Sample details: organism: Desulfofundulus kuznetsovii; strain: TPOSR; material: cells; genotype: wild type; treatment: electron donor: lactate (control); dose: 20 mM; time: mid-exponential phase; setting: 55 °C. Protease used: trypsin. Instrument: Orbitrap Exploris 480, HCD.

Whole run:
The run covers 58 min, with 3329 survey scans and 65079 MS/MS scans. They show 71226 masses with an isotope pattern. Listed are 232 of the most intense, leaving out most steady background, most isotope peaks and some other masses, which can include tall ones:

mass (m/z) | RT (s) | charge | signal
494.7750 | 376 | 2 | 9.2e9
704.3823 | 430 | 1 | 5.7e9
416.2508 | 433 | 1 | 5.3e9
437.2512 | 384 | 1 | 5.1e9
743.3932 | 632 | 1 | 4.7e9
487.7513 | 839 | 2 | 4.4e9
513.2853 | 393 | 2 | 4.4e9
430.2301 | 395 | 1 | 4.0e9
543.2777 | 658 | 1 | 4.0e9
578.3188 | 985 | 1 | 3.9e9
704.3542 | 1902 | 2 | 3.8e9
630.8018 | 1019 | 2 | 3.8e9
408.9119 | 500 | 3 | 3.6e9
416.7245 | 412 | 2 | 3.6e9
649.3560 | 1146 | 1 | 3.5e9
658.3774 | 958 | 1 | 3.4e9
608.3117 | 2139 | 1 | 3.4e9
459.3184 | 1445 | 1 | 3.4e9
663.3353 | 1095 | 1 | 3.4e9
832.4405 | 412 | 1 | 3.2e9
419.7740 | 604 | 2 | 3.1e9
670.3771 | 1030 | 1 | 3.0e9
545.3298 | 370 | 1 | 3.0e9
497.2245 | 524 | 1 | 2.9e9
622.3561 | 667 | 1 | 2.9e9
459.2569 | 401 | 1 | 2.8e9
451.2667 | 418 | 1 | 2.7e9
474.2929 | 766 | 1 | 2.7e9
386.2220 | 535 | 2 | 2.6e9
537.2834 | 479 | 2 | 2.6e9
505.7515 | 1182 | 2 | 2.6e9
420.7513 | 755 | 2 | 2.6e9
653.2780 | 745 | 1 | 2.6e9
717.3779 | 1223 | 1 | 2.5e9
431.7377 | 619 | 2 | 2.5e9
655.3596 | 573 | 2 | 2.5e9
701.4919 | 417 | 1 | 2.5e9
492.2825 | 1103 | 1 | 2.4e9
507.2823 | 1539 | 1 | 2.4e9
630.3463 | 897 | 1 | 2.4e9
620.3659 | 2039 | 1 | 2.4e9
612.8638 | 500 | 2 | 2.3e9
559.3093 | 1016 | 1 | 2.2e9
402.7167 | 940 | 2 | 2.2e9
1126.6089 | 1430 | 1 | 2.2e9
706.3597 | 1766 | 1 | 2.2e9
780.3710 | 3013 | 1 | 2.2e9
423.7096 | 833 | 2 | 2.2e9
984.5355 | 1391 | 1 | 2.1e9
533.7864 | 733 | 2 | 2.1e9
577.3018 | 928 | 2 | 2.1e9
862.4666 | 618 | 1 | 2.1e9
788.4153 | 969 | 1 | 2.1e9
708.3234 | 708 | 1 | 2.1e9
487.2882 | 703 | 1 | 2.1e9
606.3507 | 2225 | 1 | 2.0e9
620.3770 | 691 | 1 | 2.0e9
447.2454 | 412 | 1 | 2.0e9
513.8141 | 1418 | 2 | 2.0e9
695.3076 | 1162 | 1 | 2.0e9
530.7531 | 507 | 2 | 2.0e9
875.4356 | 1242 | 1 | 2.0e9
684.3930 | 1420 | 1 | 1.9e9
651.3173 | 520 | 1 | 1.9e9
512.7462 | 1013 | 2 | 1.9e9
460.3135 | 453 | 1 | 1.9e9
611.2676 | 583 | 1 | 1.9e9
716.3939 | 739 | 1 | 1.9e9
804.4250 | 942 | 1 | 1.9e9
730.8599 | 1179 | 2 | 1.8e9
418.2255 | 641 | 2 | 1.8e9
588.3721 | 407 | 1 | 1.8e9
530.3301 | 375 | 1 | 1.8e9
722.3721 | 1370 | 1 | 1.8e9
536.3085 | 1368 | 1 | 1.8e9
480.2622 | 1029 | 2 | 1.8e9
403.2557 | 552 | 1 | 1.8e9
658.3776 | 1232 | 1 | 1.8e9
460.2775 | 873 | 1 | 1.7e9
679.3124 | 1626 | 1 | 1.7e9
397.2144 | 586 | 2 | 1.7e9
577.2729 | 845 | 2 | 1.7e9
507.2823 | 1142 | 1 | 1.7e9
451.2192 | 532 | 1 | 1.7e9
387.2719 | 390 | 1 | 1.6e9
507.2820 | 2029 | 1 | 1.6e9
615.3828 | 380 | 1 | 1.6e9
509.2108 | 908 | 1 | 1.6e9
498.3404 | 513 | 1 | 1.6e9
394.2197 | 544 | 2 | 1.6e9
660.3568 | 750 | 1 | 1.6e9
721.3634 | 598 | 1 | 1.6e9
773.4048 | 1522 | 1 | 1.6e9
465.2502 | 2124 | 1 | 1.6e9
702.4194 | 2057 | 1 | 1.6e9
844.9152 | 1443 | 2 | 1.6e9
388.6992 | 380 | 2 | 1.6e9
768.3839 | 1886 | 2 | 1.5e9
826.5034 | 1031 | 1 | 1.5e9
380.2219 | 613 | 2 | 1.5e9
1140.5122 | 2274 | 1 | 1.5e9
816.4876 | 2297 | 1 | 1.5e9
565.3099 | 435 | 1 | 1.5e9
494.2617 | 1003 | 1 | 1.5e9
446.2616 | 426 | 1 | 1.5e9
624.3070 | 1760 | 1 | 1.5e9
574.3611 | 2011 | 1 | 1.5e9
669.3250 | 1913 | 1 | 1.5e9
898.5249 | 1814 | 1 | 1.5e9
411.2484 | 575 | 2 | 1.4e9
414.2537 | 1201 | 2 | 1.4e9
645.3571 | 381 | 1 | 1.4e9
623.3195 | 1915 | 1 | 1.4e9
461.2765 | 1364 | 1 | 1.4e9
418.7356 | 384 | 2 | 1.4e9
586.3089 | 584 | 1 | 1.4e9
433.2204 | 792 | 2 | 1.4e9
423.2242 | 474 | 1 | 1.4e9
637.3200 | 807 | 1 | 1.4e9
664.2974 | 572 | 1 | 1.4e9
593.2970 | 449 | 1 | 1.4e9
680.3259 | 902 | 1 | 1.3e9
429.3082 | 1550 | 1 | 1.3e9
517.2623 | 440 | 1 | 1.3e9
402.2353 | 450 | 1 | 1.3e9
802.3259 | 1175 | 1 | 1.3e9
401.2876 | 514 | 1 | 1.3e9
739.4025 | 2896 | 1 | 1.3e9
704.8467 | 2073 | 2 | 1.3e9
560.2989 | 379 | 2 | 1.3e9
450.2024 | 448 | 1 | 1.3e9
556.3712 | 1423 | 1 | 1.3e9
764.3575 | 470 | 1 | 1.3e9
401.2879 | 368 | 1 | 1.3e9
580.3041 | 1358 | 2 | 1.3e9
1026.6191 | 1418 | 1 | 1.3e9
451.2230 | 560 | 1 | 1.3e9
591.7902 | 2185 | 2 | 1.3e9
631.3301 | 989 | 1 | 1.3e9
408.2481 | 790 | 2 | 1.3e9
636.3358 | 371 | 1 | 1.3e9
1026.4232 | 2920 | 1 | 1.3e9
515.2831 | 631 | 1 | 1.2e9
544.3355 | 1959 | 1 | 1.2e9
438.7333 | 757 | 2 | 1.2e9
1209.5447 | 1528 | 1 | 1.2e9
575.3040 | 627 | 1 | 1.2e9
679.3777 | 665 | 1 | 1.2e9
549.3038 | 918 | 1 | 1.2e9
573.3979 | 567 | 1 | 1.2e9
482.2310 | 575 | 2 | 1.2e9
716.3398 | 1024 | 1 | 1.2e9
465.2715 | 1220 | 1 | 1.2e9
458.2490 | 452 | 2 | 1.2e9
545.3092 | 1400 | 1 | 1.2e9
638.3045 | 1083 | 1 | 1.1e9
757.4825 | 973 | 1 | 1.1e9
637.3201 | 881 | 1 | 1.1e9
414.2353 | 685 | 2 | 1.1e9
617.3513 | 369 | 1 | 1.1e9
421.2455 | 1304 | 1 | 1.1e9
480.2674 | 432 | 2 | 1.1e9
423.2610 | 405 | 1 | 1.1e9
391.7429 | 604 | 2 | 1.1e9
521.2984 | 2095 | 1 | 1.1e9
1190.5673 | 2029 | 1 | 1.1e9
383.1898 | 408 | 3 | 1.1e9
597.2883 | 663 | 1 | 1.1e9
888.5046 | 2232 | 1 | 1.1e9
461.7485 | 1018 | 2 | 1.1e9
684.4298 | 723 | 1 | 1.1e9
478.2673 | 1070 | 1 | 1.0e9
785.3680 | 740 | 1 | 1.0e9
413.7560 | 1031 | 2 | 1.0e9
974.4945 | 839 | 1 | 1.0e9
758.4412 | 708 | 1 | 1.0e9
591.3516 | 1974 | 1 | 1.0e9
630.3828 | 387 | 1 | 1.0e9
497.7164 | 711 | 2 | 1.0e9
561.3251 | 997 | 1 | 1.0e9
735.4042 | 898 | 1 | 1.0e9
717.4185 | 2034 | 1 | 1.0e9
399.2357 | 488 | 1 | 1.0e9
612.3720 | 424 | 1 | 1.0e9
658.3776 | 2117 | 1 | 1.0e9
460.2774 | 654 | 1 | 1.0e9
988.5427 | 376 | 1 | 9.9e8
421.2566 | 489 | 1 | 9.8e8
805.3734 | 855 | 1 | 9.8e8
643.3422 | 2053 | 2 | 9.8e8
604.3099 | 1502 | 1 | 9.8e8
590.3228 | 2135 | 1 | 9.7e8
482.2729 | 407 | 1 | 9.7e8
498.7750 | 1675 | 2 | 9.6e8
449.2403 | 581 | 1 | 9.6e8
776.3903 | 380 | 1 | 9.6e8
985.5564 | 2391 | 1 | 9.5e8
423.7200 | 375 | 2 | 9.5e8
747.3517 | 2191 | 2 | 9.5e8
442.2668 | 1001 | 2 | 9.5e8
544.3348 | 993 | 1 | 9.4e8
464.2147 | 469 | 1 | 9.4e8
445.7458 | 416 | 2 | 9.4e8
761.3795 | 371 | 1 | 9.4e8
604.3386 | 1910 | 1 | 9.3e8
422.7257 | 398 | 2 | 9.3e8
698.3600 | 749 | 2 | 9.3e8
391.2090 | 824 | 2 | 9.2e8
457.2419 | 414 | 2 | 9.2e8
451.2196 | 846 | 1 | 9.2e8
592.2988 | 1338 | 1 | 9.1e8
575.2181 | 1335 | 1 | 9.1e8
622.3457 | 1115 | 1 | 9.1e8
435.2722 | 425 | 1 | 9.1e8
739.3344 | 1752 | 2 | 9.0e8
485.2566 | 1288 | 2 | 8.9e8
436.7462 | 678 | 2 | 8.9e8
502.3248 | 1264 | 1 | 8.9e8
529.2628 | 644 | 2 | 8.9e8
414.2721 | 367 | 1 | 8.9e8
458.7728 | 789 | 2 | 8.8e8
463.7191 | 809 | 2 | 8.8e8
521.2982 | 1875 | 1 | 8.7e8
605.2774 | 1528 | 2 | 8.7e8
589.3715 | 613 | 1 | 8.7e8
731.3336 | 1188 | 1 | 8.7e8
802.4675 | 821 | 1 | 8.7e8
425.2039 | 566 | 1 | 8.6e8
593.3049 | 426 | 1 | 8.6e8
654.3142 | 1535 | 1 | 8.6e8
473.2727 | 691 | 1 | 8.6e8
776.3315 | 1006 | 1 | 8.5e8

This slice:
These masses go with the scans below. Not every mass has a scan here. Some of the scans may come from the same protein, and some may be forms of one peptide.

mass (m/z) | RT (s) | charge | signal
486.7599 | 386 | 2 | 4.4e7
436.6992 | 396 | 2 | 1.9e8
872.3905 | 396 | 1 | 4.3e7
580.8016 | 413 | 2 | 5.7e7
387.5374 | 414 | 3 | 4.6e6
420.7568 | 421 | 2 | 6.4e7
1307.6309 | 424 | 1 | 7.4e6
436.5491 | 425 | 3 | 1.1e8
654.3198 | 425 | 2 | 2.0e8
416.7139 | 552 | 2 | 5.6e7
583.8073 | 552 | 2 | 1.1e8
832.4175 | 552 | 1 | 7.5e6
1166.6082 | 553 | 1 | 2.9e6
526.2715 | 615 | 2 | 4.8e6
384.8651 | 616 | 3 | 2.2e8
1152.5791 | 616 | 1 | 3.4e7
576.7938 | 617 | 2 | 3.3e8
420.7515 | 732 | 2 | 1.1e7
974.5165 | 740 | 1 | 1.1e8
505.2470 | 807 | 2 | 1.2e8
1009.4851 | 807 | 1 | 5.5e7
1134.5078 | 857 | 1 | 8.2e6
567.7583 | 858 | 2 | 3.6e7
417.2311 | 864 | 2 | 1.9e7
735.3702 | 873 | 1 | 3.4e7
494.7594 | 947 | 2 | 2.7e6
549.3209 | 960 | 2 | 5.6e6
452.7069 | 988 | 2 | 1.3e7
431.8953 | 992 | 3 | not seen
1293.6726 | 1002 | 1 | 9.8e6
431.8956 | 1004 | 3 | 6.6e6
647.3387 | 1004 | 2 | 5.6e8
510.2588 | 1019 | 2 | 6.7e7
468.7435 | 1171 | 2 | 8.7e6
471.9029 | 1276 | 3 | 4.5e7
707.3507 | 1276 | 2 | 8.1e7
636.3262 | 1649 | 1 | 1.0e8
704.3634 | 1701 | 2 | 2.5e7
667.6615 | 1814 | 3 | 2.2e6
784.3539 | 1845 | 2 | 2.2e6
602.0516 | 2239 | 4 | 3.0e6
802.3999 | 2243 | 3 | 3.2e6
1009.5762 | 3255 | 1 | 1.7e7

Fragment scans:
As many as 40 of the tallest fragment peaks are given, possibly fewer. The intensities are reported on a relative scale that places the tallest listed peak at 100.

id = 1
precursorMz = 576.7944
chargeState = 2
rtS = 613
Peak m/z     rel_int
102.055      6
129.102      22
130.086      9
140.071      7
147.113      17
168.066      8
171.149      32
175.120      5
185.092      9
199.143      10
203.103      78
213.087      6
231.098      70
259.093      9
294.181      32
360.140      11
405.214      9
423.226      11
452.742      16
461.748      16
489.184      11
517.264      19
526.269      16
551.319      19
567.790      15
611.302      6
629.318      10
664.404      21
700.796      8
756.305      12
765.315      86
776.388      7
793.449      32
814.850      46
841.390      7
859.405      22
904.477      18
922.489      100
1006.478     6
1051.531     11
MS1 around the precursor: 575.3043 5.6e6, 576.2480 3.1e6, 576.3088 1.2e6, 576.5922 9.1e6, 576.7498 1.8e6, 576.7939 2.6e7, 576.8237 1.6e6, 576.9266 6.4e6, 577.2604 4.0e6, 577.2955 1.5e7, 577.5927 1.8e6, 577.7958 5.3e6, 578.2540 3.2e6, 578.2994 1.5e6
Assigned peaks:
147.113  y1 +K
294.181  y2 +F
423.226  y3 +E
551.319  y4 +K
664.404  y5 +L
793.449  y6 +E
922.489  y7 +E
461.748  y7^2+
1051.531  y8 +E
526.269  y8^2+
231.098  b2 +TE
360.140  b3 +E
489.184  b4 +E
859.405  b7 +LKE
1006.478  b8 +F
129.102  y1-H2O
130.086  y1-NH3
405.214  y3-H2O
904.477  y7-H2O
452.742  y7-H2O^2+
517.264  y8-H2O^2+
213.087  b2-H2O
841.390  b7-H2O
203.103  a2
567.790  prec-H2O^2+
259.093  internal EE
102.055  E immonium
Best match: TEEELKEFK, near certain

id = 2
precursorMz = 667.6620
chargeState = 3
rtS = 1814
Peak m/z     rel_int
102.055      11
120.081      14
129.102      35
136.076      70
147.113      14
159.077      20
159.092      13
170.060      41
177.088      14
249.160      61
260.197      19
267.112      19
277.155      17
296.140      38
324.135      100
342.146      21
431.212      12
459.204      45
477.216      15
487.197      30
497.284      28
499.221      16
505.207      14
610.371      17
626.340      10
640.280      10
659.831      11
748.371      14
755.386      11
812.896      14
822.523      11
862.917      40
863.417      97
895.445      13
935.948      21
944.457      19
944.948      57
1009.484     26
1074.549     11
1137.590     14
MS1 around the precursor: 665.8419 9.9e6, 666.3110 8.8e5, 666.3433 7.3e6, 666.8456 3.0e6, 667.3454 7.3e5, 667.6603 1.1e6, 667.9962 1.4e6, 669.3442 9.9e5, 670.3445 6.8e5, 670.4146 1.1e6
Assigned peaks:
147.113  y1 +K
260.197  y2 +L
748.371  y6
895.445  y7 +F
1009.484  y8 +N
1137.590  y9 +K
862.917  y14^2+
944.457  y15^2+ +Y
277.155  b2 +IY
129.102  y1-H2O
935.948  y15-NH3^2+
249.160  a2
102.055  E immonium
120.081  F immonium
136.076  Y immonium
Best match: IYTDEELKNFTEEELK, near certain

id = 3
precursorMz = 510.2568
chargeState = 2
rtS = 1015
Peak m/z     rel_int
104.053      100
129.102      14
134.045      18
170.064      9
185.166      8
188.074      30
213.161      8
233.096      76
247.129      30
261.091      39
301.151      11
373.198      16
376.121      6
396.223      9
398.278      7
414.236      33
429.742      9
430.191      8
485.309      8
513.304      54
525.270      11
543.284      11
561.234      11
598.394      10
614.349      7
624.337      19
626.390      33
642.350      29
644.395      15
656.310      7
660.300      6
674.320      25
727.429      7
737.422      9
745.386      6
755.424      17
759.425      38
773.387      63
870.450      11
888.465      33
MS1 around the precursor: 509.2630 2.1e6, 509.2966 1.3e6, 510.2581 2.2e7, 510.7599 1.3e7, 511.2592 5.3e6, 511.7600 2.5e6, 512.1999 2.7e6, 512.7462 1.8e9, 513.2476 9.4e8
Assigned peaks:
134.045  y1 +D
247.129  y2 +I
644.395  y6
759.425  y7 +D
888.465  y8 +E
261.091  b2 +ME
376.121  b3 +D
561.234  b5 +GK
674.320  b6 +L
773.387  b7 +V
626.390  y6-H2O
870.450  y8-H2O
656.310  b6-H2O
233.096  a2
185.166  internal LV-CO
213.161  internal LV
301.151  internal DGK
398.278  internal GKLV
414.236  internal DGKL
430.191  internal EDGK
104.053  M immonium
Best match: MEDGKLVID, near certain

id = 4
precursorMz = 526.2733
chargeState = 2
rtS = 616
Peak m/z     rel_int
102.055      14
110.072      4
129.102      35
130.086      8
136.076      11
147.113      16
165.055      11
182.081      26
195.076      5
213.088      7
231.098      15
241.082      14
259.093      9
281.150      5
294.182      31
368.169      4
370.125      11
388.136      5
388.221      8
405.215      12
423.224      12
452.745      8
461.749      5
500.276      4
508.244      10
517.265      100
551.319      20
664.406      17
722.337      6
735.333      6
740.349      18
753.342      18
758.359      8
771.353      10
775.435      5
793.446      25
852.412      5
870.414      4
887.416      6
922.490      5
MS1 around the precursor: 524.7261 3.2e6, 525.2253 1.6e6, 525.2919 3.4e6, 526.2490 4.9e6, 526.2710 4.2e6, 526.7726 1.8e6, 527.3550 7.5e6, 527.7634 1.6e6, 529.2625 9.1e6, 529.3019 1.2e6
Compared with scan 1, this peptide measures about 101.04 Da lighter. The two peak together, so the shorter may have broken off the longer in the ion source. Shared peaks include that scan's y1, y2, y3, y4, y5, y6, y7 and y7^2+. Moved by the same mass: scan 1's b3 to 259.093 (b2 here), b4 to 388.136 (b3 here), b7 to 758.359 (b6 here).
Assigned peaks:
147.113  y1 +K
294.182  y2 +F
423.224  y3 +E
551.319  y4 +K
664.406  y5 +L
793.446  y6 +E
922.490  y7 +E
461.749  y7^2+
259.093  b2 +EE
388.136  b3 +E
758.359  b6 +LKE
129.102  y1-H2O
130.086  y1-NH3
405.215  y3-H2O
775.435  y6-H2O
388.221  y6-H2O^2+
452.745  y7-H2O^2+
241.082  b2-H2O
370.125  b3-H2O
740.349  b6-H2O
887.416  b7-H2O
102.055  a1
231.098  a2
517.265  prec-H2O^2+
500.276  internal EELK
Best match: EEELKEFK, very likely

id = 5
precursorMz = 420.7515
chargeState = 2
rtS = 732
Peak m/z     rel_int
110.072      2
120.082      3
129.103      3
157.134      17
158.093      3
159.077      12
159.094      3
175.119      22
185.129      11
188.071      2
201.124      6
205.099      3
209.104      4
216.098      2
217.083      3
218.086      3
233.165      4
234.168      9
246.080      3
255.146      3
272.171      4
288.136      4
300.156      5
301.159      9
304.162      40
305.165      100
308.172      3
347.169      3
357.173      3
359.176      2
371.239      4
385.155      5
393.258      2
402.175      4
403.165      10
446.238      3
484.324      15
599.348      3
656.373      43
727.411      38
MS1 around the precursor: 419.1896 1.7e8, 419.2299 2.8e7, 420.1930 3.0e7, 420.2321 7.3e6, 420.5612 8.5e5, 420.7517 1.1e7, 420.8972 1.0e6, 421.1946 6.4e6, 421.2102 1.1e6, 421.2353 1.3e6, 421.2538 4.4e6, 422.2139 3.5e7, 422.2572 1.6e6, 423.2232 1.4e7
Assigned peaks:
175.119  y1 +R
272.171  y2 +P
371.239  y3 +V
484.324  y4 +I
599.348  y5 +D
656.373  y6 +G
727.411  y7 +A
185.129  b2 +IA
357.173  b4 +GD
158.093  y1-NH3
255.146  y2-NH3
157.134  a2
Best match: IAGDIVPR, near certain

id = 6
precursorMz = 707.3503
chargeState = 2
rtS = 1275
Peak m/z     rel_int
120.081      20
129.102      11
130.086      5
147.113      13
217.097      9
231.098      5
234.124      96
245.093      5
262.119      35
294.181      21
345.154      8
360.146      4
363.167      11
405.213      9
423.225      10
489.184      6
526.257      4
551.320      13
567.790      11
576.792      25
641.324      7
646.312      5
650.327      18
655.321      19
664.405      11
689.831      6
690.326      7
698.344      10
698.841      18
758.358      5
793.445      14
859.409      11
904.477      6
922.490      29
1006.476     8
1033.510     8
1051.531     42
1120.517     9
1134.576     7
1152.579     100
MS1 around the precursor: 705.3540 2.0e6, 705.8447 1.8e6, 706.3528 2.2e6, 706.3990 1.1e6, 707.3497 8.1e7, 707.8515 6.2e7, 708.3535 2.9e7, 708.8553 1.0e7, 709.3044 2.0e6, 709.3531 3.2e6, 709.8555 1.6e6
Compared with scan 1, the neutral mass is about 261.11 Da heavier. Shared peaks include that scan's y1, y2, y3, y4, y5, y6, y7 and y8. Moved by the same mass: that scan's b7 to 1120.517 (b9 here).
Assigned peaks:
147.113  y1 +K
294.181  y2 +F
423.225  y3 +E
551.320  y4 +K
664.405  y5 +L
793.445  y6 +E
922.490  y7 +E
1051.531  y8 +E
1152.579  y9 +T
576.792  y9^2+
650.327  y10^2+ +F
262.119  b2 +NF
363.167  b3 +T
1120.517  b9
129.102  y1-H2O
130.086  y1-NH3
405.213  y3-H2O
904.477  y7-H2O
1134.576  y9-H2O
567.790  y9-H2O^2+
641.324  y10-H2O^2+
245.093  b2-NH3
345.154  b3-H2O
234.124  a2
698.344  prec-H2O^2+
698.841  prec-NH3^2+
231.098  internal TE
489.184  internal TEEE
120.081  F immonium
Best match: NFTEEELKEFK, near certain

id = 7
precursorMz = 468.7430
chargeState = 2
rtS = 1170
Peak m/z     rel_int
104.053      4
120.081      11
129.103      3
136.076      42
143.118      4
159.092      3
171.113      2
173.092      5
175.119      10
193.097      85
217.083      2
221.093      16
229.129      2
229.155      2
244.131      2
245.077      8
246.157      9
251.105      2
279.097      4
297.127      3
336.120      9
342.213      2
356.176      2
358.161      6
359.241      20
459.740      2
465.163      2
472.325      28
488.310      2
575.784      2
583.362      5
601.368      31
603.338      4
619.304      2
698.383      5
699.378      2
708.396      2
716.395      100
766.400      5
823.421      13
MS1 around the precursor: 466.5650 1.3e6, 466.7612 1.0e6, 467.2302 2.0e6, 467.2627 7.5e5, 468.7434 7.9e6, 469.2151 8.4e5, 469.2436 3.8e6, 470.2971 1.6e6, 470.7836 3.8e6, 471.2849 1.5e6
Assigned peaks:
175.119  y1 +R
246.157  y2 +A
359.241  y3 +L
472.325  y4 +L
601.368  y5 +E
716.395  y6 +D
221.093  b2 +GY
336.120  b3 +D
465.163  b4 +E
229.129  y2-NH3
342.213  y3-NH3
583.362  y5-H2O
698.383  y6-H2O
193.097  a2
459.740  prec-H2O^2+
217.083  internal DE-CO
245.077  internal DE
251.105  internal YD-CO
279.097  internal YD
358.161  internal DEL
136.076  Y immonium
Best match: GYDELLAR, very likely or GYDEILAR, long shot

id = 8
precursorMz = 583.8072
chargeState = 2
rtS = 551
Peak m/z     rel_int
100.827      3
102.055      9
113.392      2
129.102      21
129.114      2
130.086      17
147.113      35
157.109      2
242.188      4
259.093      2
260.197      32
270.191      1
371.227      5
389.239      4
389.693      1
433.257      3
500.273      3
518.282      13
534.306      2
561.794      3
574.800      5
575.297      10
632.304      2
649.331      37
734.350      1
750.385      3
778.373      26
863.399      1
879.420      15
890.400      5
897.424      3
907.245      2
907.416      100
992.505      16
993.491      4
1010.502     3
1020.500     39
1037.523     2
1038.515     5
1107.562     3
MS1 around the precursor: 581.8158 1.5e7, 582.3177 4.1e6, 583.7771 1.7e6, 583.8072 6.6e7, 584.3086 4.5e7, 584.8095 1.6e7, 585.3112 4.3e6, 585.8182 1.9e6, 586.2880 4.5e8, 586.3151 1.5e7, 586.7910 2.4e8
Assigned peaks:
147.113  y1 +K
260.197  y2 +L
389.239  y3 +E
518.282  y4 +E
734.350  y6 +TD
897.424  y7 +Y
1010.502  y8 +I
270.191  b2 +RI
433.257  b3 +Y
534.306  b4 +T
649.331  b5 +D
778.373  b6 +E
389.693  b6^2+
907.416  b7 +E
1020.500  b8 +L
129.102  y1-H2O
130.086  y1-NH3
242.188  y2-H2O
371.227  y3-H2O
500.273  y4-H2O
632.304  b5-NH3
129.114  a1
879.420  a7
992.505  a8
574.800  prec-H2O^2+
575.297  prec-NH3^2+
259.093  internal EE
102.055  E immonium
Best match: RIYTDEELK, near certain

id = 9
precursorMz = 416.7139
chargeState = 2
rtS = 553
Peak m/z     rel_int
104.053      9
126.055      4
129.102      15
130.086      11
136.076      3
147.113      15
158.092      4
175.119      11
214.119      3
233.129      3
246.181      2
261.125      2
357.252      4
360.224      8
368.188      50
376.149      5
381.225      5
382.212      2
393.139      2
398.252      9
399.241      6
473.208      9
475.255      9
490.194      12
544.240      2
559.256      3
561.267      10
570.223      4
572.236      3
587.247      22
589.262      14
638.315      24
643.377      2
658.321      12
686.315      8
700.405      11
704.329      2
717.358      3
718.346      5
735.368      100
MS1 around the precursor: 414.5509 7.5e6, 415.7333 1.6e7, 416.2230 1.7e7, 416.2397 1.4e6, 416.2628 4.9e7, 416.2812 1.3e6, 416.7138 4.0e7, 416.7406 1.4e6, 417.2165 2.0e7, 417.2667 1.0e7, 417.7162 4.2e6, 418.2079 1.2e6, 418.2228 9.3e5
Assigned peaks:
147.113  y1 +K
246.181  y2 +V
360.224  y3 +N
475.255  y4 +D
638.315  y5 +Y
735.368  y6 +P
368.188  y6^2+
473.208  b4
587.247  b5 +N
686.315  b6 +V
129.102  y1-H2O
130.086  y1-NH3
717.358  y6-H2O
718.346  y6-NH3
570.223  b5-NH3
559.256  a5
658.321  a6
214.119  internal NV
233.129  internal PY-CO
261.125  internal PY
376.149  internal PYD
393.139  internal YDN
490.194  internal PYDN
589.262  internal PYDNV
136.076  Y immonium
Best match: PPYDNVK, near certain

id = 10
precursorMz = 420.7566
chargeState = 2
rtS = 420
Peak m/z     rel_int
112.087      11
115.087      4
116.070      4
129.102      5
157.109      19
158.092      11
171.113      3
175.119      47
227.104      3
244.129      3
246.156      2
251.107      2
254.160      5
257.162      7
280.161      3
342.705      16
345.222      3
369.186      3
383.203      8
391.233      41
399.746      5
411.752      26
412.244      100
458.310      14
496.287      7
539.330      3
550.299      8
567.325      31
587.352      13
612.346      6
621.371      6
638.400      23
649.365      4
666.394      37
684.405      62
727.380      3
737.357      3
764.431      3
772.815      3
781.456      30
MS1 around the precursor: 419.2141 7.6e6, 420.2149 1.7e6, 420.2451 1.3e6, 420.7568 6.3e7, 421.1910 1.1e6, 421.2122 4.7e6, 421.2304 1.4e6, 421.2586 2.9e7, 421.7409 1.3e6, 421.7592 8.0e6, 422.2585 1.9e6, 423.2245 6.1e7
Assigned peaks:
175.119  y1 +R
345.222  y3 +AV
458.310  y4 +L
587.352  y5 +E
684.405  y6 +P
342.705  y6^2+
254.160  b2 +RP
383.203  b3 +E
496.287  b4 +L
567.325  b5 +A
666.394  b6 +V
157.109  y1-H2O
158.092  y1-NH3
257.162  y2-NH3
550.299  b5-NH3
649.365  b6-NH3
539.330  a5
638.400  a6
411.752  prec-H2O^2+
412.244  prec-NH3^2+
171.113  internal AV
227.104  internal PE
112.087  R-NH3 immonium
Best match: RPELAVR, very likely

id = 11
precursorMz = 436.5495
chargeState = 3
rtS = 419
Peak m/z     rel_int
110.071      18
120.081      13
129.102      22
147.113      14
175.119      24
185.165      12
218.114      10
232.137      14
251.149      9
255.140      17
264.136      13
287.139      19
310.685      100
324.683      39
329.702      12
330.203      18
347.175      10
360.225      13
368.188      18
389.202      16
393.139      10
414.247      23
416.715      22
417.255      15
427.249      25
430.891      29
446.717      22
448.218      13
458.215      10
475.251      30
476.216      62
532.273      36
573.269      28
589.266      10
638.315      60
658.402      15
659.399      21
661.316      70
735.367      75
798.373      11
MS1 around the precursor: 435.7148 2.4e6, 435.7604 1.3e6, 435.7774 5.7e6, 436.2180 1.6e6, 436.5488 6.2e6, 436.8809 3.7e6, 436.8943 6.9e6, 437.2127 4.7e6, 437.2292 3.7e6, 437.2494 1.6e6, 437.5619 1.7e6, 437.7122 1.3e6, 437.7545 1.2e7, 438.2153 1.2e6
Compared with scan 9, this peptide measures about 475.21 Da heavier. The peaks in common include that scan's y1, y3, y4, y5, y6 and y6^2+.
Assigned peaks:
147.113  y1 +K
360.225  y3 +NV
475.251  y4 +D
638.315  y5 +Y
735.367  y6 +P
368.188  y6^2+
416.715  y7^2+ +P
347.175  b3 +M(ox)KA
476.216  b4 +E
573.269  b5 +P
287.139  b5^2+
129.102  y1-H2O
393.139  internal YDN
589.266  internal PYDNV
Best match: M(ox)KAEPPYDNVK, near certain

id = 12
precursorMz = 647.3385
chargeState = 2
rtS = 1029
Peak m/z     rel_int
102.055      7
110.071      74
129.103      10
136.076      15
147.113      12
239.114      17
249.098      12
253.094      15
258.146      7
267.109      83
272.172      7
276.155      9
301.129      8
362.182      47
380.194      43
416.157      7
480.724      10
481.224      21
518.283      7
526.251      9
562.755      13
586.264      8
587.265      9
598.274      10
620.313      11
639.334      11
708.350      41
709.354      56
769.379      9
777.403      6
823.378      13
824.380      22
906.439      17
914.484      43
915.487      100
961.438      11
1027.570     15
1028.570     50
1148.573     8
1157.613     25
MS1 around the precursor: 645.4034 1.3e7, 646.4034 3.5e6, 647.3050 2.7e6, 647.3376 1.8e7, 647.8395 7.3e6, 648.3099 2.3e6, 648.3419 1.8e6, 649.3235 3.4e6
Assigned peaks:
147.113  y1 +K
276.155  y2 +E
518.283  y4 +EL
914.484  y8
1027.570  y9 +I
267.109  b2 +HE
380.194  b3 +I
129.103  y1-H2O
258.146  y2-H2O
249.098  b2-H2O
362.182  b3-H2O
239.114  a2
526.251  internal PAVEE
639.334  internal PAVEEL
102.055  E immonium
110.071  H immonium
Best match: HEIPAVEELEK, near certain

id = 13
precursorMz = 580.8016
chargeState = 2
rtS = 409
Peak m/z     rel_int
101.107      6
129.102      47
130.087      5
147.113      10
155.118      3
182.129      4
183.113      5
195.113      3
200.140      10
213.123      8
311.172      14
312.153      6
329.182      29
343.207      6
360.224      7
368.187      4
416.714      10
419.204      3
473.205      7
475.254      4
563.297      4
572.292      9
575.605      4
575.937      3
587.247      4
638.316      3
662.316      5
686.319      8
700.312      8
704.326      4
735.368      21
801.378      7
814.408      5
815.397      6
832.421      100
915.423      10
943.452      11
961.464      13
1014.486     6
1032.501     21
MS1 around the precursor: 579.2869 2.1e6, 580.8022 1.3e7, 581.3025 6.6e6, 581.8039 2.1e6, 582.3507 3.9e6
Relative to scan 9, the neutral mass is about 328.18 Da heavier. Shared peaks include scan 9's y1, y3, y4, y5, y6 and y6^2+. Shifted by that mass: scan 9's b4 to 801.378 (b7 here), b5 to 915.423 (b8 here), b6 to 1014.486 (b9 here).
Assigned peaks:
147.113  y1 +K
360.224  y3 +NV
475.254  y4 +D
638.316  y5 +Y
735.368  y6 +P
368.187  y6^2+
832.421  y7 +P
416.714  y7^2+
961.464  y8 +E
1032.501  y9 +A
200.140  b2 +KA
329.182  b3 +E
801.378  b7
915.423  b8 +N
1014.486  b9 +V
129.102  y1-H2O
130.087  y1-NH3
814.408  y7-H2O
815.397  y7-NH3
943.452  y8-H2O
182.129  b2-H2O
183.113  b2-NH3
311.172  b3-H2O
312.153  b3-NH3
101.107  a1
572.292  prec-NH3^2+
195.113  internal PP
473.205  internal PPYD
587.247  internal PPYDN
686.319  internal PPYDNV
Best match: KAEPPYDNVK, near certain

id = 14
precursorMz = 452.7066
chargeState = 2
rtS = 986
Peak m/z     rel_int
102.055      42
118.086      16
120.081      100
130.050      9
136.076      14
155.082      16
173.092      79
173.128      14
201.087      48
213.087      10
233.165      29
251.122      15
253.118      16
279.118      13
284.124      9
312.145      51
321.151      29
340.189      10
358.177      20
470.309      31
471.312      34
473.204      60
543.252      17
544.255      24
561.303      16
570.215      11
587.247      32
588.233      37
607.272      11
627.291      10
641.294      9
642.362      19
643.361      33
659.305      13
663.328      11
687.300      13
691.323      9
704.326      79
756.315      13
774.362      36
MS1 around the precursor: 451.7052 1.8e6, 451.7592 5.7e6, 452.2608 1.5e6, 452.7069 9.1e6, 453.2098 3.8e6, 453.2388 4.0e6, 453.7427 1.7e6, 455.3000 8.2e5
Assigned peaks:
118.086  y1 +V
607.272  y5
704.326  y6 +P
201.087  b2 +AE
687.300  y6-NH3
173.092  a2
358.177  internal PPY
473.204  internal PPYD
587.247  internal PPYDN
102.055  E immonium
136.076  Y immonium
Best match: AEPPYDNV, toss-up

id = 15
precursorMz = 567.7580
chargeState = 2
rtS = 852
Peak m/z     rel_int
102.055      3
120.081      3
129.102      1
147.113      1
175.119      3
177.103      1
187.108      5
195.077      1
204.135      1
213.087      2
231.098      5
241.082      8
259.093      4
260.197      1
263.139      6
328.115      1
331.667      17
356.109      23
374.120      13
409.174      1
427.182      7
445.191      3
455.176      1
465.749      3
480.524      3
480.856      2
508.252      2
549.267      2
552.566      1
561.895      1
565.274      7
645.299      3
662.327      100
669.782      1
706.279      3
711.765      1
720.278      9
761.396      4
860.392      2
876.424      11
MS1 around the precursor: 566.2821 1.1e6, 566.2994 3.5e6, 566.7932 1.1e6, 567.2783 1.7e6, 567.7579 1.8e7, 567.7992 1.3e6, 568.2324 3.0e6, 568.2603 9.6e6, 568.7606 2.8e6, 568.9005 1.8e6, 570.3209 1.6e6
Assigned peaks:
175.119  y1 +R
508.252  y4 +GFE
565.274  y5 +G
662.327  y6 +P
331.667  y6^2+
761.396  y7 +V
876.424  y8 +D
259.093  b2 +EE
374.120  b3 +D
645.299  y6-NH3
241.082  b2-H2O
356.109  b3-H2O
455.176  b4-H2O
102.055  a1
231.098  a2
120.081  F immonium
Best match: EEDVPGGFER, very likely

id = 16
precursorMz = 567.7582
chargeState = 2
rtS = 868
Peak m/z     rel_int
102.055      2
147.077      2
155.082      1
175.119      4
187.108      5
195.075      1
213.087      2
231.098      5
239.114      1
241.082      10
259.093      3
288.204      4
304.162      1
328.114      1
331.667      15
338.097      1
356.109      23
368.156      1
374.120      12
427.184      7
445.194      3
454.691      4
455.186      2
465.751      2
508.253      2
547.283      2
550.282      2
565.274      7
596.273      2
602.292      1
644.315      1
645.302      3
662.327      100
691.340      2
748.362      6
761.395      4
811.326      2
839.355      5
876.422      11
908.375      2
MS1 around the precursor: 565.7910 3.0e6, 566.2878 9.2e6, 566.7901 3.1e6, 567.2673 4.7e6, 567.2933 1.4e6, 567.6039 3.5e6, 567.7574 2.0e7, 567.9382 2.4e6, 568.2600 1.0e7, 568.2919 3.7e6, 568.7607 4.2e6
The same precursor as scan 15 and at about the same time. The peaks in common include that scan's b3, y1, y4, y5, y6, y6^2+, y7 and y8.
Assigned peaks:
175.119  y1 +R
304.162  y2 +E
508.253  y4 +GF
565.274  y5 +G
662.327  y6 +P
331.667  y6^2+
761.395  y7 +V
876.422  y8 +D
259.093  b2 +EE
374.120  b3 +D
644.315  y6-H2O
645.302  y6-NH3
241.082  b2-H2O
356.109  b3-H2O
102.055  a1
231.098  a2
155.082  internal PG
Best match: EEDVPGGFER, near certain

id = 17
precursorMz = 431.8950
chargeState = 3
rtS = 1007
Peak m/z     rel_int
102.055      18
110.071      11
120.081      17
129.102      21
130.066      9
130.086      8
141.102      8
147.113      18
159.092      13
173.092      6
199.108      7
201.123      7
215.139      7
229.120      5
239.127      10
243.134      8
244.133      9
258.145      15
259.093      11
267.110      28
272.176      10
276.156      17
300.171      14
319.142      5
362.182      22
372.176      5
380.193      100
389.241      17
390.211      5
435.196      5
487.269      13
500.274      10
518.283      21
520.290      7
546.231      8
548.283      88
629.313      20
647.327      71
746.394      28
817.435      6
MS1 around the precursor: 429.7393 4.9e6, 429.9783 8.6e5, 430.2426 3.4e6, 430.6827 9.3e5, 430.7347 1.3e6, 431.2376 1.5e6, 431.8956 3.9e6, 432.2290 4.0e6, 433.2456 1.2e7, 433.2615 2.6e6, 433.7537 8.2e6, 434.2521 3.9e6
Same neutral mass as scan 12, in a different charge state and at about the same time. Recurring here: scan 12's b2, b3, y1, y2 and y4.
Assigned peaks:
147.113  y1 +K
276.156  y2 +E
389.241  y3 +L
518.283  y4 +E
647.327  y5 +E
746.394  y6 +V
817.435  y7 +A
267.110  b2 +HE
380.193  b3 +I
239.127  b4^2+ +P
548.283  b5 +A
129.102  y1-H2O
130.086  y1-NH3
258.145  y2-H2O
500.274  y4-H2O
629.313  y5-H2O
362.182  b3-H2O
520.290  a5
201.123  internal VE-CO
215.139  internal EI-CO
229.120  internal VE
243.134  internal EI
259.093  internal EE
372.176  internal EEL
102.055  E immonium
110.071  H immonium
Best match: HEIPAVEELEK, near certain

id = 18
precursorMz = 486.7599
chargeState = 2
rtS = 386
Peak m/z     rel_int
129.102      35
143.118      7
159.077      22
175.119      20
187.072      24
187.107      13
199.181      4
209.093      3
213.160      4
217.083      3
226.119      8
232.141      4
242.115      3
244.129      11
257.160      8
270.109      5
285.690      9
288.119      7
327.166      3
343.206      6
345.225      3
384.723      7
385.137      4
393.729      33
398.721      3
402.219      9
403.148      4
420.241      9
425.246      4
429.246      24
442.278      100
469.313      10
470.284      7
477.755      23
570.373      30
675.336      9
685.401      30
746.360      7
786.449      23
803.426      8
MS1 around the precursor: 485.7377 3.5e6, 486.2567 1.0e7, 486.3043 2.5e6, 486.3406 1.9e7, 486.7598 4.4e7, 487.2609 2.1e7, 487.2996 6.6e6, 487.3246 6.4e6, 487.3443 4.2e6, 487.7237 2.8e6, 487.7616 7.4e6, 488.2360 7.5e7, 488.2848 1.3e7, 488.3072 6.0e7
Assigned peaks:
175.119  y1 +R
232.141  y2 +G
345.225  y3 +L
442.278  y4 +P
570.373  y5 +K
285.690  y5^2+
685.401  y6 +D
343.206  y6^2+
786.449  y7 +T
393.729  y7^2+
429.246  y8^2+ +A
187.072  b2 +DA
288.119  b3 +T
403.148  b4 +D
384.723  y7-H2O^2+
420.241  y8-H2O^2+
270.109  b3-H2O
385.137  b4-H2O
159.077  a2
477.755  prec-H2O^2+
217.083  internal TD
244.129  internal DK
Best match: DATDKPLGR, near certain

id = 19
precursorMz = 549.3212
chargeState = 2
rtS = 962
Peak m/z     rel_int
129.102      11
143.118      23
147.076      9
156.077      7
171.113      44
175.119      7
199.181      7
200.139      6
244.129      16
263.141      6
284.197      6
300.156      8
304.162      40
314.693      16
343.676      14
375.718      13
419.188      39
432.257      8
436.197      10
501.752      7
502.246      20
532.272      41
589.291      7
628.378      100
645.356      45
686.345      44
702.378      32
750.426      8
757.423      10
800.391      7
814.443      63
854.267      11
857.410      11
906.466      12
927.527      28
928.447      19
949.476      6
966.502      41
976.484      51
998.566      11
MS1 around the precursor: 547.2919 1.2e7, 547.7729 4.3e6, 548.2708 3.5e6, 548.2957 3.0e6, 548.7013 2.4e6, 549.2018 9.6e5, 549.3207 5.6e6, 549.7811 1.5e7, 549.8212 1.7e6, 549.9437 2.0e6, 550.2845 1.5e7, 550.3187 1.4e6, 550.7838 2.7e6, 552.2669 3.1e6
Assigned peaks:
175.119  y1 +R
432.257  y4 +TVG
628.378  y6 +PV
314.693  y6^2+
757.423  y7 +E
814.443  y8 +G
927.527  y9 +L
998.566  y10 +A
171.113  b2 +VA
284.197  b3 +L
143.118  a2
300.156  internal LGE
Best match: VALGEPVTVGR, near certain

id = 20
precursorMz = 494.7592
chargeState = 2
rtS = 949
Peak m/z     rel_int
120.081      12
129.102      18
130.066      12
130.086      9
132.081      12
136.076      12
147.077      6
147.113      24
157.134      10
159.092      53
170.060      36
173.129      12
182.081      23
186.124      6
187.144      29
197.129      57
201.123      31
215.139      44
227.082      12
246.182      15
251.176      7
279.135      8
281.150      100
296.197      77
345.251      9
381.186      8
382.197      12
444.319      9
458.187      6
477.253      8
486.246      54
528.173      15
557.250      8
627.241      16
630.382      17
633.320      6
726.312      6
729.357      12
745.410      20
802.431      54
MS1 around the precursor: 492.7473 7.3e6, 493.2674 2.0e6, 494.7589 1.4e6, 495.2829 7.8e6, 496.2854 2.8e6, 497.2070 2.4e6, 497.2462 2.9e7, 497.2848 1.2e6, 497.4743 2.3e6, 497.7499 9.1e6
Assigned peaks:
147.113  y1 +K
246.182  y2 +V
345.251  y3 +V
444.319  y4 +V
630.382  y6 +GE
745.410  y7 +D
802.431  y8 +G
129.102  y1-H2O
130.086  y1-NH3
486.246  prec-NH3^2+
159.092  W immonium
Best match: WGDGEVVVK, near certain

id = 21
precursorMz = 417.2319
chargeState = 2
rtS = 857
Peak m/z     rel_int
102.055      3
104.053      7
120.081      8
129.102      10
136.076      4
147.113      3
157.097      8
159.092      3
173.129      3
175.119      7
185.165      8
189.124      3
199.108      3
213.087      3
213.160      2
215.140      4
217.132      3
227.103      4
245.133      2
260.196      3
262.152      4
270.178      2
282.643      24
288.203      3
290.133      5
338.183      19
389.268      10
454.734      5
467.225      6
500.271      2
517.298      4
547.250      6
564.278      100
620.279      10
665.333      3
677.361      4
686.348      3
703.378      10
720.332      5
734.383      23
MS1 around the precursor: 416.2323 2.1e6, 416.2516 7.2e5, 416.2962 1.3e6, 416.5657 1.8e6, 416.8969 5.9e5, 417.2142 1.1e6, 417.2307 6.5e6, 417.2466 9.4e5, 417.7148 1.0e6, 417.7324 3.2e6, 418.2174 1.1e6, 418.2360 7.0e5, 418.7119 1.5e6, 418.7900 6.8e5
Assigned peaks:
175.119  y1 +R
338.183  y2 +Y
467.225  y3 +E
564.278  y4 +P
282.643  y4^2+
677.361  y5 +I
734.383  y6 +G
157.097  b2 +VG
270.178  b3 +I
547.250  y4-NH3
129.102  a2
199.108  internal PE-CO
227.103  internal PE
102.055  E immonium
136.076  Y immonium
Best match: VGIPEYR, near certain

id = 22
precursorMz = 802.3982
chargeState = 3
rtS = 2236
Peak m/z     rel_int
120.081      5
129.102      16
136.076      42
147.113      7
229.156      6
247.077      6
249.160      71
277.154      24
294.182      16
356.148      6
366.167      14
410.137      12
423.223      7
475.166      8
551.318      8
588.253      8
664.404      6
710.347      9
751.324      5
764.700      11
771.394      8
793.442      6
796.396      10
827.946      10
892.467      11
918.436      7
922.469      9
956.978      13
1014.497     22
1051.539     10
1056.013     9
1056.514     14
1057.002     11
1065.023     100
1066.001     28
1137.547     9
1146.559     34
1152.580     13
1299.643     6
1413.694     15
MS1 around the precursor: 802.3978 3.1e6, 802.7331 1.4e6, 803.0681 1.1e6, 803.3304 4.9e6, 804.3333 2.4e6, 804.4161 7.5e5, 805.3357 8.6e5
Against scan 2, the neutral mass is about 404.21 Da heavier. Recurring here: that scan's b2 and y1. Shifted by that mass, divided by the ion's charge: scan 2's y2 to 664.404 (y5 here), y6 to 1152.580 (y9 here), y7 to 1299.643 (y10 here), y8 to 1413.694 (y11 here), y14^2+ to 1065.023 (y17^2+ here).
Assigned peaks:
147.113  y1 +K
294.182  y2 +F
423.223  y3 +E
551.318  y4 +K
664.404  y5 +L
793.442  y6 +E
1051.539  y8 +EE
1152.580  y9 +T
1299.643  y10 +F
1413.694  y11 +N
771.394  y12^2+ +K
827.946  y13^2+ +L
892.467  y14^2+ +E
956.978  y15^2+ +E
1014.497  y16^2+ +D
1065.023  y17^2+ +T
710.347  y17^3+
1146.559  y18^2+ +Y
764.700  y18^3+
277.154  b2 +IY
751.324  b6
1056.514  b17^2+
129.102  y1-H2O
1056.013  y17-H2O^2+
1137.547  y18-H2O^2+
249.160  a2
796.396  prec-H2O^3+
475.166  internal TDEE
120.081  F immonium
136.076  Y immonium
Best match: IYTDEELKNFTEEELKEFK, near certain

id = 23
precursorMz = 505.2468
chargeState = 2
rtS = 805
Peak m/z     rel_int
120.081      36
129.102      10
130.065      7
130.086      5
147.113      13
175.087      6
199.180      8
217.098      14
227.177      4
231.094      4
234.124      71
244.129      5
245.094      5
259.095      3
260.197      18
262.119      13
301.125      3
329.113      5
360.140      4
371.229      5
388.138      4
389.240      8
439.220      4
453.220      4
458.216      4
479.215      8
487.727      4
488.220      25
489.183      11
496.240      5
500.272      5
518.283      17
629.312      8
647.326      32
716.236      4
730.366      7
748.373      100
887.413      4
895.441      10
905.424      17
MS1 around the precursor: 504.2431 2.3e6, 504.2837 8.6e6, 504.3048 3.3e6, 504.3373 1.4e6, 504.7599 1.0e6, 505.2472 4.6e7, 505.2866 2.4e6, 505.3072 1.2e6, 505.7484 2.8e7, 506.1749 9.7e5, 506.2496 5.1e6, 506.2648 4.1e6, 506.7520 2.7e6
Relative to scan 6, the neutral mass is about 404.21 Da lighter. The peaks in common include scan 6's b2 and y1. Moved by the same mass: scan 6's y5 to 260.197 (y2 here), y6 to 389.240 (y3 here), y7 to 518.283 (y4 here), y8 to 647.326 (y5 here), y9 to 748.373 (y6 here).
Assigned peaks:
147.113  y1 +K
260.197  y2 +L
389.240  y3 +E
518.283  y4 +E
647.326  y5 +E
748.373  y6 +T
895.441  y7 +F
262.119  b2 +NF
129.102  y1-H2O
130.086  y1-NH3
371.229  y3-H2O
500.272  y4-H2O
629.312  y5-H2O
730.366  y6-H2O
439.220  y7-H2O^2+
245.094  b2-NH3
234.124  a2
496.240  prec-H2O^2+
259.095  internal EE
360.140  internal TEE
388.138  internal EEE
489.183  internal TEEE
120.081  F immonium
Best match: NFTEEELK, near certain

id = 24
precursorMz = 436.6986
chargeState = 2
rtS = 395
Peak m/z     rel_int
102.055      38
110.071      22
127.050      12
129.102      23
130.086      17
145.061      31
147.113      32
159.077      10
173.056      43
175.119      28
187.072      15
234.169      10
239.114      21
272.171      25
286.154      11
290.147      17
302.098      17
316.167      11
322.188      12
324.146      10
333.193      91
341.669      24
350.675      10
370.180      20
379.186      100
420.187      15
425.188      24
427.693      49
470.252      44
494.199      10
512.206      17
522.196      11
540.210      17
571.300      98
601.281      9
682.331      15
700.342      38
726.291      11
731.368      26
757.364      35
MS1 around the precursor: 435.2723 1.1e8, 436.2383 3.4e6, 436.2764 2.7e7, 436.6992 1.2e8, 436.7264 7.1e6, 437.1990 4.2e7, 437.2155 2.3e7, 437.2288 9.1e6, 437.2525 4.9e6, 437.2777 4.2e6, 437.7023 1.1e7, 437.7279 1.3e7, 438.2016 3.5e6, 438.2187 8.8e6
Assigned peaks:
147.113  y1 +K
333.193  y2 +W
470.252  y3 +H
571.300  y4 +T
286.154  y4^2+
700.342  y5 +E
350.675  y5^2+
757.364  y6 +G
379.186  y6^2+
173.056  b2 +DG
302.098  b3 +E
540.210  b5 +TH
726.291  b6 +W
129.102  y1-H2O
130.086  y1-NH3
316.167  y2-NH3
682.331  y5-H2O
341.669  y5-H2O^2+
370.180  y6-H2O^2+
522.196  b5-H2O
145.061  a2
427.693  prec-H2O^2+
159.077  internal GE-CO
187.072  internal GE
239.114  internal TH
324.146  internal HW
102.055  E immonium
110.071  H immonium
Best match: DGETHWK, near certain

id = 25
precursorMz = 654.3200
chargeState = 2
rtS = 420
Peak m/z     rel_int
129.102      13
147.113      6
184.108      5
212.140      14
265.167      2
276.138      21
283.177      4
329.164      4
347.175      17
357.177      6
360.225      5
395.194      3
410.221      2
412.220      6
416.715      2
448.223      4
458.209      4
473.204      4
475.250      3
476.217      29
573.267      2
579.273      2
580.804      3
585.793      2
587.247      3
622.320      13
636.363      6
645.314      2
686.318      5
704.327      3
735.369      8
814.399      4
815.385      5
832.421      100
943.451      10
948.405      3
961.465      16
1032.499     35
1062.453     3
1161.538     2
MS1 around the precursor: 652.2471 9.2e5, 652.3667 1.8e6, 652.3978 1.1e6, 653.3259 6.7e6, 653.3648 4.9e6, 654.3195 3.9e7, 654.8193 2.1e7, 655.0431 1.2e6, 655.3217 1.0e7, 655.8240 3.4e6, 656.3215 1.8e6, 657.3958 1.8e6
Same neutral mass as scan 11, at another charge and at about the same time. Recurring here: that scan's b3, b4, b5, y1, y3, y4, y6 and y7^2+.
Assigned peaks:
147.113  y1 +K
360.225  y3 +NV
475.250  y4 +D
735.369  y6 +PY
832.421  y7 +P
416.715  y7^2+
961.465  y8 +E
1032.499  y9 +A
580.804  y10^2+ +K
276.138  b2 +M(ox)K
347.175  b3 +A
476.217  b4 +E
573.267  b5 +P
948.405  b8 +PYD
1062.453  b9 +N
1161.538  b10 +V
129.102  y1-H2O
814.399  y7-H2O
943.451  y8-H2O
212.140  b2-CH4SO
283.177  b3-CH4SO
329.164  b3-H2O
412.220  b4-CH4SO
458.209  b4-H2O
815.385  b7-H2O
448.223  a4
622.320  prec-CH4SO^2+
645.314  prec-H2O^2+
395.194  internal AEPP
473.204  internal PPYD
587.247  internal PPYDN
686.318  internal PPYDNV
Best match: M(ox)KAEPPYDNVK, near certain

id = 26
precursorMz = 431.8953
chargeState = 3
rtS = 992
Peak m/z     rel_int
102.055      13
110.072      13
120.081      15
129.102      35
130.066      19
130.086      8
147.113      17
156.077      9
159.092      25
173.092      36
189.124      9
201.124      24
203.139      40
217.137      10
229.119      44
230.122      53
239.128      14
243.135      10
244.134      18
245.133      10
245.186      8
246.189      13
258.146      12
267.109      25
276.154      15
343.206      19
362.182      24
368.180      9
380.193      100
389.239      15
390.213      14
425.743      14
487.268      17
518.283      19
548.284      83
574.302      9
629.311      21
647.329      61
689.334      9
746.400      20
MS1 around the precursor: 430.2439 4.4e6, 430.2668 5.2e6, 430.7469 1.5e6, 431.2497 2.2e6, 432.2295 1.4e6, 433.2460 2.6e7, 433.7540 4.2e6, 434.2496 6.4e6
The same precursor as scan 17 and at about the same time. Recurring here: scan 17's b4^2+, b5, y1, y2, y3, y4, y5 and y6.
Assigned peaks:
147.113  y1 +K
276.154  y2 +E
389.239  y3 +L
518.283  y4 +E
647.329  y5 +E
746.400  y6 +V
267.109  b2 +HE
380.193  b3 +I
239.128  b4^2+ +P
548.284  b5 +A
129.102  y1-H2O
130.086  y1-NH3
258.146  y2-H2O
130.066  y2-NH3^2+
629.311  y5-H2O
362.182  b3-H2O
230.122  b4-H2O^2+
201.124  internal VE-CO
229.119  internal VE
243.135  internal EI
102.055  E immonium
110.072  H immonium
Best match: HEIPAVEELEK, near certain

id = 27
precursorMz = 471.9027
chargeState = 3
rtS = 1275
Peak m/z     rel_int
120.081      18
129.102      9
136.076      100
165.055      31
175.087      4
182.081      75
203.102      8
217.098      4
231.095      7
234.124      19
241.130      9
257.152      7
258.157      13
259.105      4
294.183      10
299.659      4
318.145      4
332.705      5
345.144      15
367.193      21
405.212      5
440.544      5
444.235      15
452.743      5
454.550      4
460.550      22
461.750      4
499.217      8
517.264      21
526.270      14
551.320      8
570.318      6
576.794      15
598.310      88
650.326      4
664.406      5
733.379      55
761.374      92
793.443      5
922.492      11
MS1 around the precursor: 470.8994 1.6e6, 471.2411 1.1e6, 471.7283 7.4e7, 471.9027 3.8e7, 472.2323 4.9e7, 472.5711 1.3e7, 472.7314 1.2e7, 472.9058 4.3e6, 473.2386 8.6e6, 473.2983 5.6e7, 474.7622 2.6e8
The same neutral mass as scan 6, in a different charge state and at about the same time. Shared peaks include that scan's y2, y4, y5, y6, y7, y9^2+ and y10^2+.
Assigned peaks:
294.183  y2 +FK
551.320  y4 +KE
664.406  y5 +L
332.705  y5^2+
793.443  y6 +E
922.492  y7 +E
461.750  y7^2+
526.270  y8^2+ +E
576.794  y9^2+ +T
650.326  y10^2+ +F
129.102  y1-H2O
405.212  y3-H2O
452.743  y7-H2O^2+
517.264  y8-H2O^2+
234.124  a2
120.081  F immonium
Best match: NFTEEELKEFK, near certain

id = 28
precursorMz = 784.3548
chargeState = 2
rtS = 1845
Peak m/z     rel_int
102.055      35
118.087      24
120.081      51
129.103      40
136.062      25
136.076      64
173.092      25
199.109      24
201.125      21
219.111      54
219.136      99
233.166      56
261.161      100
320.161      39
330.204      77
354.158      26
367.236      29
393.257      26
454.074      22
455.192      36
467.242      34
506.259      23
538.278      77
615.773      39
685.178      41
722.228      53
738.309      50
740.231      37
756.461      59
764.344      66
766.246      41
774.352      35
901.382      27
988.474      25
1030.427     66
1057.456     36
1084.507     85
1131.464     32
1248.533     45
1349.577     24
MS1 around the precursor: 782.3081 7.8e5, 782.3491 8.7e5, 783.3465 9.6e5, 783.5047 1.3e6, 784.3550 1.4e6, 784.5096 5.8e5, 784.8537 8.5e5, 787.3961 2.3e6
Assigned peaks:
118.087  y1 +V
219.136  y2 +T
1248.533  y11
219.111  b2 +FA
320.161  b3 +T
774.352  b7
1057.456  b10 +GPE
1349.577  b12 +YE
201.125  y2-H2O
102.055  E immonium
120.081  F immonium
136.076  Y immonium
Best match: FATPPMEGPEYETV, very likely

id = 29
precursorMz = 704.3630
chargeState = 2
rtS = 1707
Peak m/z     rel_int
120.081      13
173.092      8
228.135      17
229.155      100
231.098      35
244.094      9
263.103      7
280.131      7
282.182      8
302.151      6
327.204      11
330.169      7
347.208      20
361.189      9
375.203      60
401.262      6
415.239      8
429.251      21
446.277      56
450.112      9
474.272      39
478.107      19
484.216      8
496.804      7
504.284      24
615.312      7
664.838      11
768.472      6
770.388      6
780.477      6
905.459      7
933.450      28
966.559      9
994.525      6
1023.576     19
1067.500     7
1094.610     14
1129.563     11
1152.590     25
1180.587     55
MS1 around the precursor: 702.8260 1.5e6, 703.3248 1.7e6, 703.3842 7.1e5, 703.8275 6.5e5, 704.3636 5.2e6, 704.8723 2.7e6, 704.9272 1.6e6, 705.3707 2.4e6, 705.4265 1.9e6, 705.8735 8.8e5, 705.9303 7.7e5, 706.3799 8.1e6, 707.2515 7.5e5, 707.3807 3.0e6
Assigned peaks: none
Best match: unassigned

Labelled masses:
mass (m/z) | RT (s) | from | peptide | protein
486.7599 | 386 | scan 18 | DATDKPLGR | rplM
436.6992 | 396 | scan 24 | DGETHWK | Dissimilatory sulfite reductase alpha subunit (A0A1M6D9M2)
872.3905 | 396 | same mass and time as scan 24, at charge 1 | DGETHWK | Dissimilatory sulfite reductase alpha subunit (A0A1M6D9M2)
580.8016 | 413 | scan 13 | KAEPPYDNVK | Dissimilatory sulfite reductase alpha subunit (A0A1M6D9M2)
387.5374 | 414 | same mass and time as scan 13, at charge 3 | KAEPPYDNVK | Dissimilatory sulfite reductase alpha subunit (A0A1M6D9M2)
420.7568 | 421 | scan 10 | RPELAVR | rplM
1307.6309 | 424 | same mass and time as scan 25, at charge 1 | M(ox)KAEPPYDNVK | Dissimilatory sulfite reductase alpha subunit (A0A1M6D9M2)
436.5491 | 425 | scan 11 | M(ox)KAEPPYDNVK | Dissimilatory sulfite reductase alpha subunit (A0A1M6D9M2)
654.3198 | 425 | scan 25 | M(ox)KAEPPYDNVK | Dissimilatory sulfite reductase alpha subunit (A0A1M6D9M2)
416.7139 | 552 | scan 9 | PPYDNVK | Dissimilatory sulfite reductase alpha subunit (A0A1M6D9M2)
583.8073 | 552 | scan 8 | RIYTDEELK | Dissimilatory sulfite reductase alpha subunit (A0A1M6D9M2)
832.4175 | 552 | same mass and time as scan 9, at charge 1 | PPYDNVK | Dissimilatory sulfite reductase alpha subunit (A0A1M6D9M2)
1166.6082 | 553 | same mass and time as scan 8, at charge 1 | RIYTDEELK | Dissimilatory sulfite reductase alpha subunit (A0A1M6D9M2)
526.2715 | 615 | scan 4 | EEELKEFK | Dissimilatory sulfite reductase alpha subunit (A0A1M6D9M2)
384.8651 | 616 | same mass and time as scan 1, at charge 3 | TEEELKEFK | Dissimilatory sulfite reductase alpha subunit (A0A1M6D9M2)
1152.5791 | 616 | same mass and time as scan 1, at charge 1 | TEEELKEFK | Dissimilatory sulfite reductase alpha subunit (A0A1M6D9M2)
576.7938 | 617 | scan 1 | TEEELKEFK | Dissimilatory sulfite reductase alpha subunit (A0A1M6D9M2)
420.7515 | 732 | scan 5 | IAGDIVPR | Dissimilatory sulfite reductase alpha subunit (A0A1M6D9M2)
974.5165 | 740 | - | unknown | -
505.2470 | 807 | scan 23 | NFTEEELK | Dissimilatory sulfite reductase alpha subunit (A0A1M6D9M2)
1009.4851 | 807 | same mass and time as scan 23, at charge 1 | NFTEEELK | Dissimilatory sulfite reductase alpha subunit (A0A1M6D9M2)
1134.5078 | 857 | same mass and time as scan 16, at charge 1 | EEDVPGGFER | Dissimilatory sulfite reductase alpha subunit (A0A1M6D9M2)
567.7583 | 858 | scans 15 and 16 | EEDVPGGFER | Dissimilatory sulfite reductase alpha subunit (A0A1M6D9M2)
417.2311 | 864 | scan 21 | VGIPEYR | NADPH-dependent glutamate synthase beta chain (A0A1M6CWT1)
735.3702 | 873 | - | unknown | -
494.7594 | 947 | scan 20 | WGDGEVVVK | Aldehyde ferredoxin oxidoreductase (A0A6N7IT39)
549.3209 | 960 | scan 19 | VALGEPVTVGR | NADPH-dependent glutamate synthase beta chain (A0A1M6CWT1)
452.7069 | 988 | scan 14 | AEPPYDNV (uncertain) | Dissimilatory sulfite reductase alpha subunit (A0A1M6D9M2), if the peptide is right
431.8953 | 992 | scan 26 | HEIPAVEELEK | Dissimilatory sulfite reductase alpha subunit (A0A1M6D9M2)
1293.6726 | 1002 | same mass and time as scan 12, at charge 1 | HEIPAVEELEK | Dissimilatory sulfite reductase alpha subunit (A0A1M6D9M2)
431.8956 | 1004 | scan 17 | HEIPAVEELEK | Dissimilatory sulfite reductase alpha subunit (A0A1M6D9M2)
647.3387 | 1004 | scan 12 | HEIPAVEELEK | Dissimilatory sulfite reductase alpha subunit (A0A1M6D9M2)
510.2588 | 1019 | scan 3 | MEDGKLVID | Dissimilatory sulfite reductase alpha subunit (A0A1M6D9M2)
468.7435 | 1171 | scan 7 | GYDELLAR | rplM
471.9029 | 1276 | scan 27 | NFTEEELKEFK | Dissimilatory sulfite reductase alpha subunit (A0A1M6D9M2)
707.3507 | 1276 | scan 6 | NFTEEELKEFK | Dissimilatory sulfite reductase alpha subunit (A0A1M6D9M2)
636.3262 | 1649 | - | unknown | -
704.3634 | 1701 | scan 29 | unknown | -
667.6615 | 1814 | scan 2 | IYTDEELKNFTEEELK | Dissimilatory sulfite reductase alpha subunit (A0A1M6D9M2)
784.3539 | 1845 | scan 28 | FATPPMEGPEYETV | Aldehyde ferredoxin oxidoreductase (A0A6N7IT39)
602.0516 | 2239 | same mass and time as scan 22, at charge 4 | IYTDEELKNFTEEELKEFK | Dissimilatory sulfite reductase alpha subunit (A0A1M6D9M2)
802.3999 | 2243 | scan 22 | IYTDEELKNFTEEELKEFK | Dissimilatory sulfite reductase alpha subunit (A0A1M6D9M2)
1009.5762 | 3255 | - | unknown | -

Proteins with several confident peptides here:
- Scans 1, 2, 3, 4, 5, 6, 8, 9, 11, 12, 13, 15, 16, 17, 22, 23, 24, 25, 26 and 27: 15 peptides of Dissimilatory sulfite reductase alpha subunit (SAMN02745219_00872, A0A1M6D9M2, Desulfofundulus thermosubterraneus). These scans cover residues 17-36, 39-49, 94-100, 289-296, 325-333, 383-393 and 451-460 of its 471 residues. Scan 14 may belong here too.
- Scans 7, 10 and 18: 3 peptides of Large ribosomal subunit protein uL13 (rplM, A0A1M6GB11, Desulfofundulus thermosubterraneus). These scans cover residues 20-28 and 89-103 of its 143 residues.
- Scans 19 and 21: 2 peptides of NADPH-dependent glutamate synthase beta chain (SAMN02745219_00786, A0A1M6CWT1, Desulfofundulus thermosubterraneus). These scans cover residues 292-298 and 372-382 of its 1176 residues.
- Scans 20 and 28: 2 peptides of Aldehyde ferredoxin oxidoreductase (GFC01_10200, A0A6N7IT39, Desulfofundulus thermobenzoicus). These scans cover residues 305-318 and 378-386 of its 627 residues.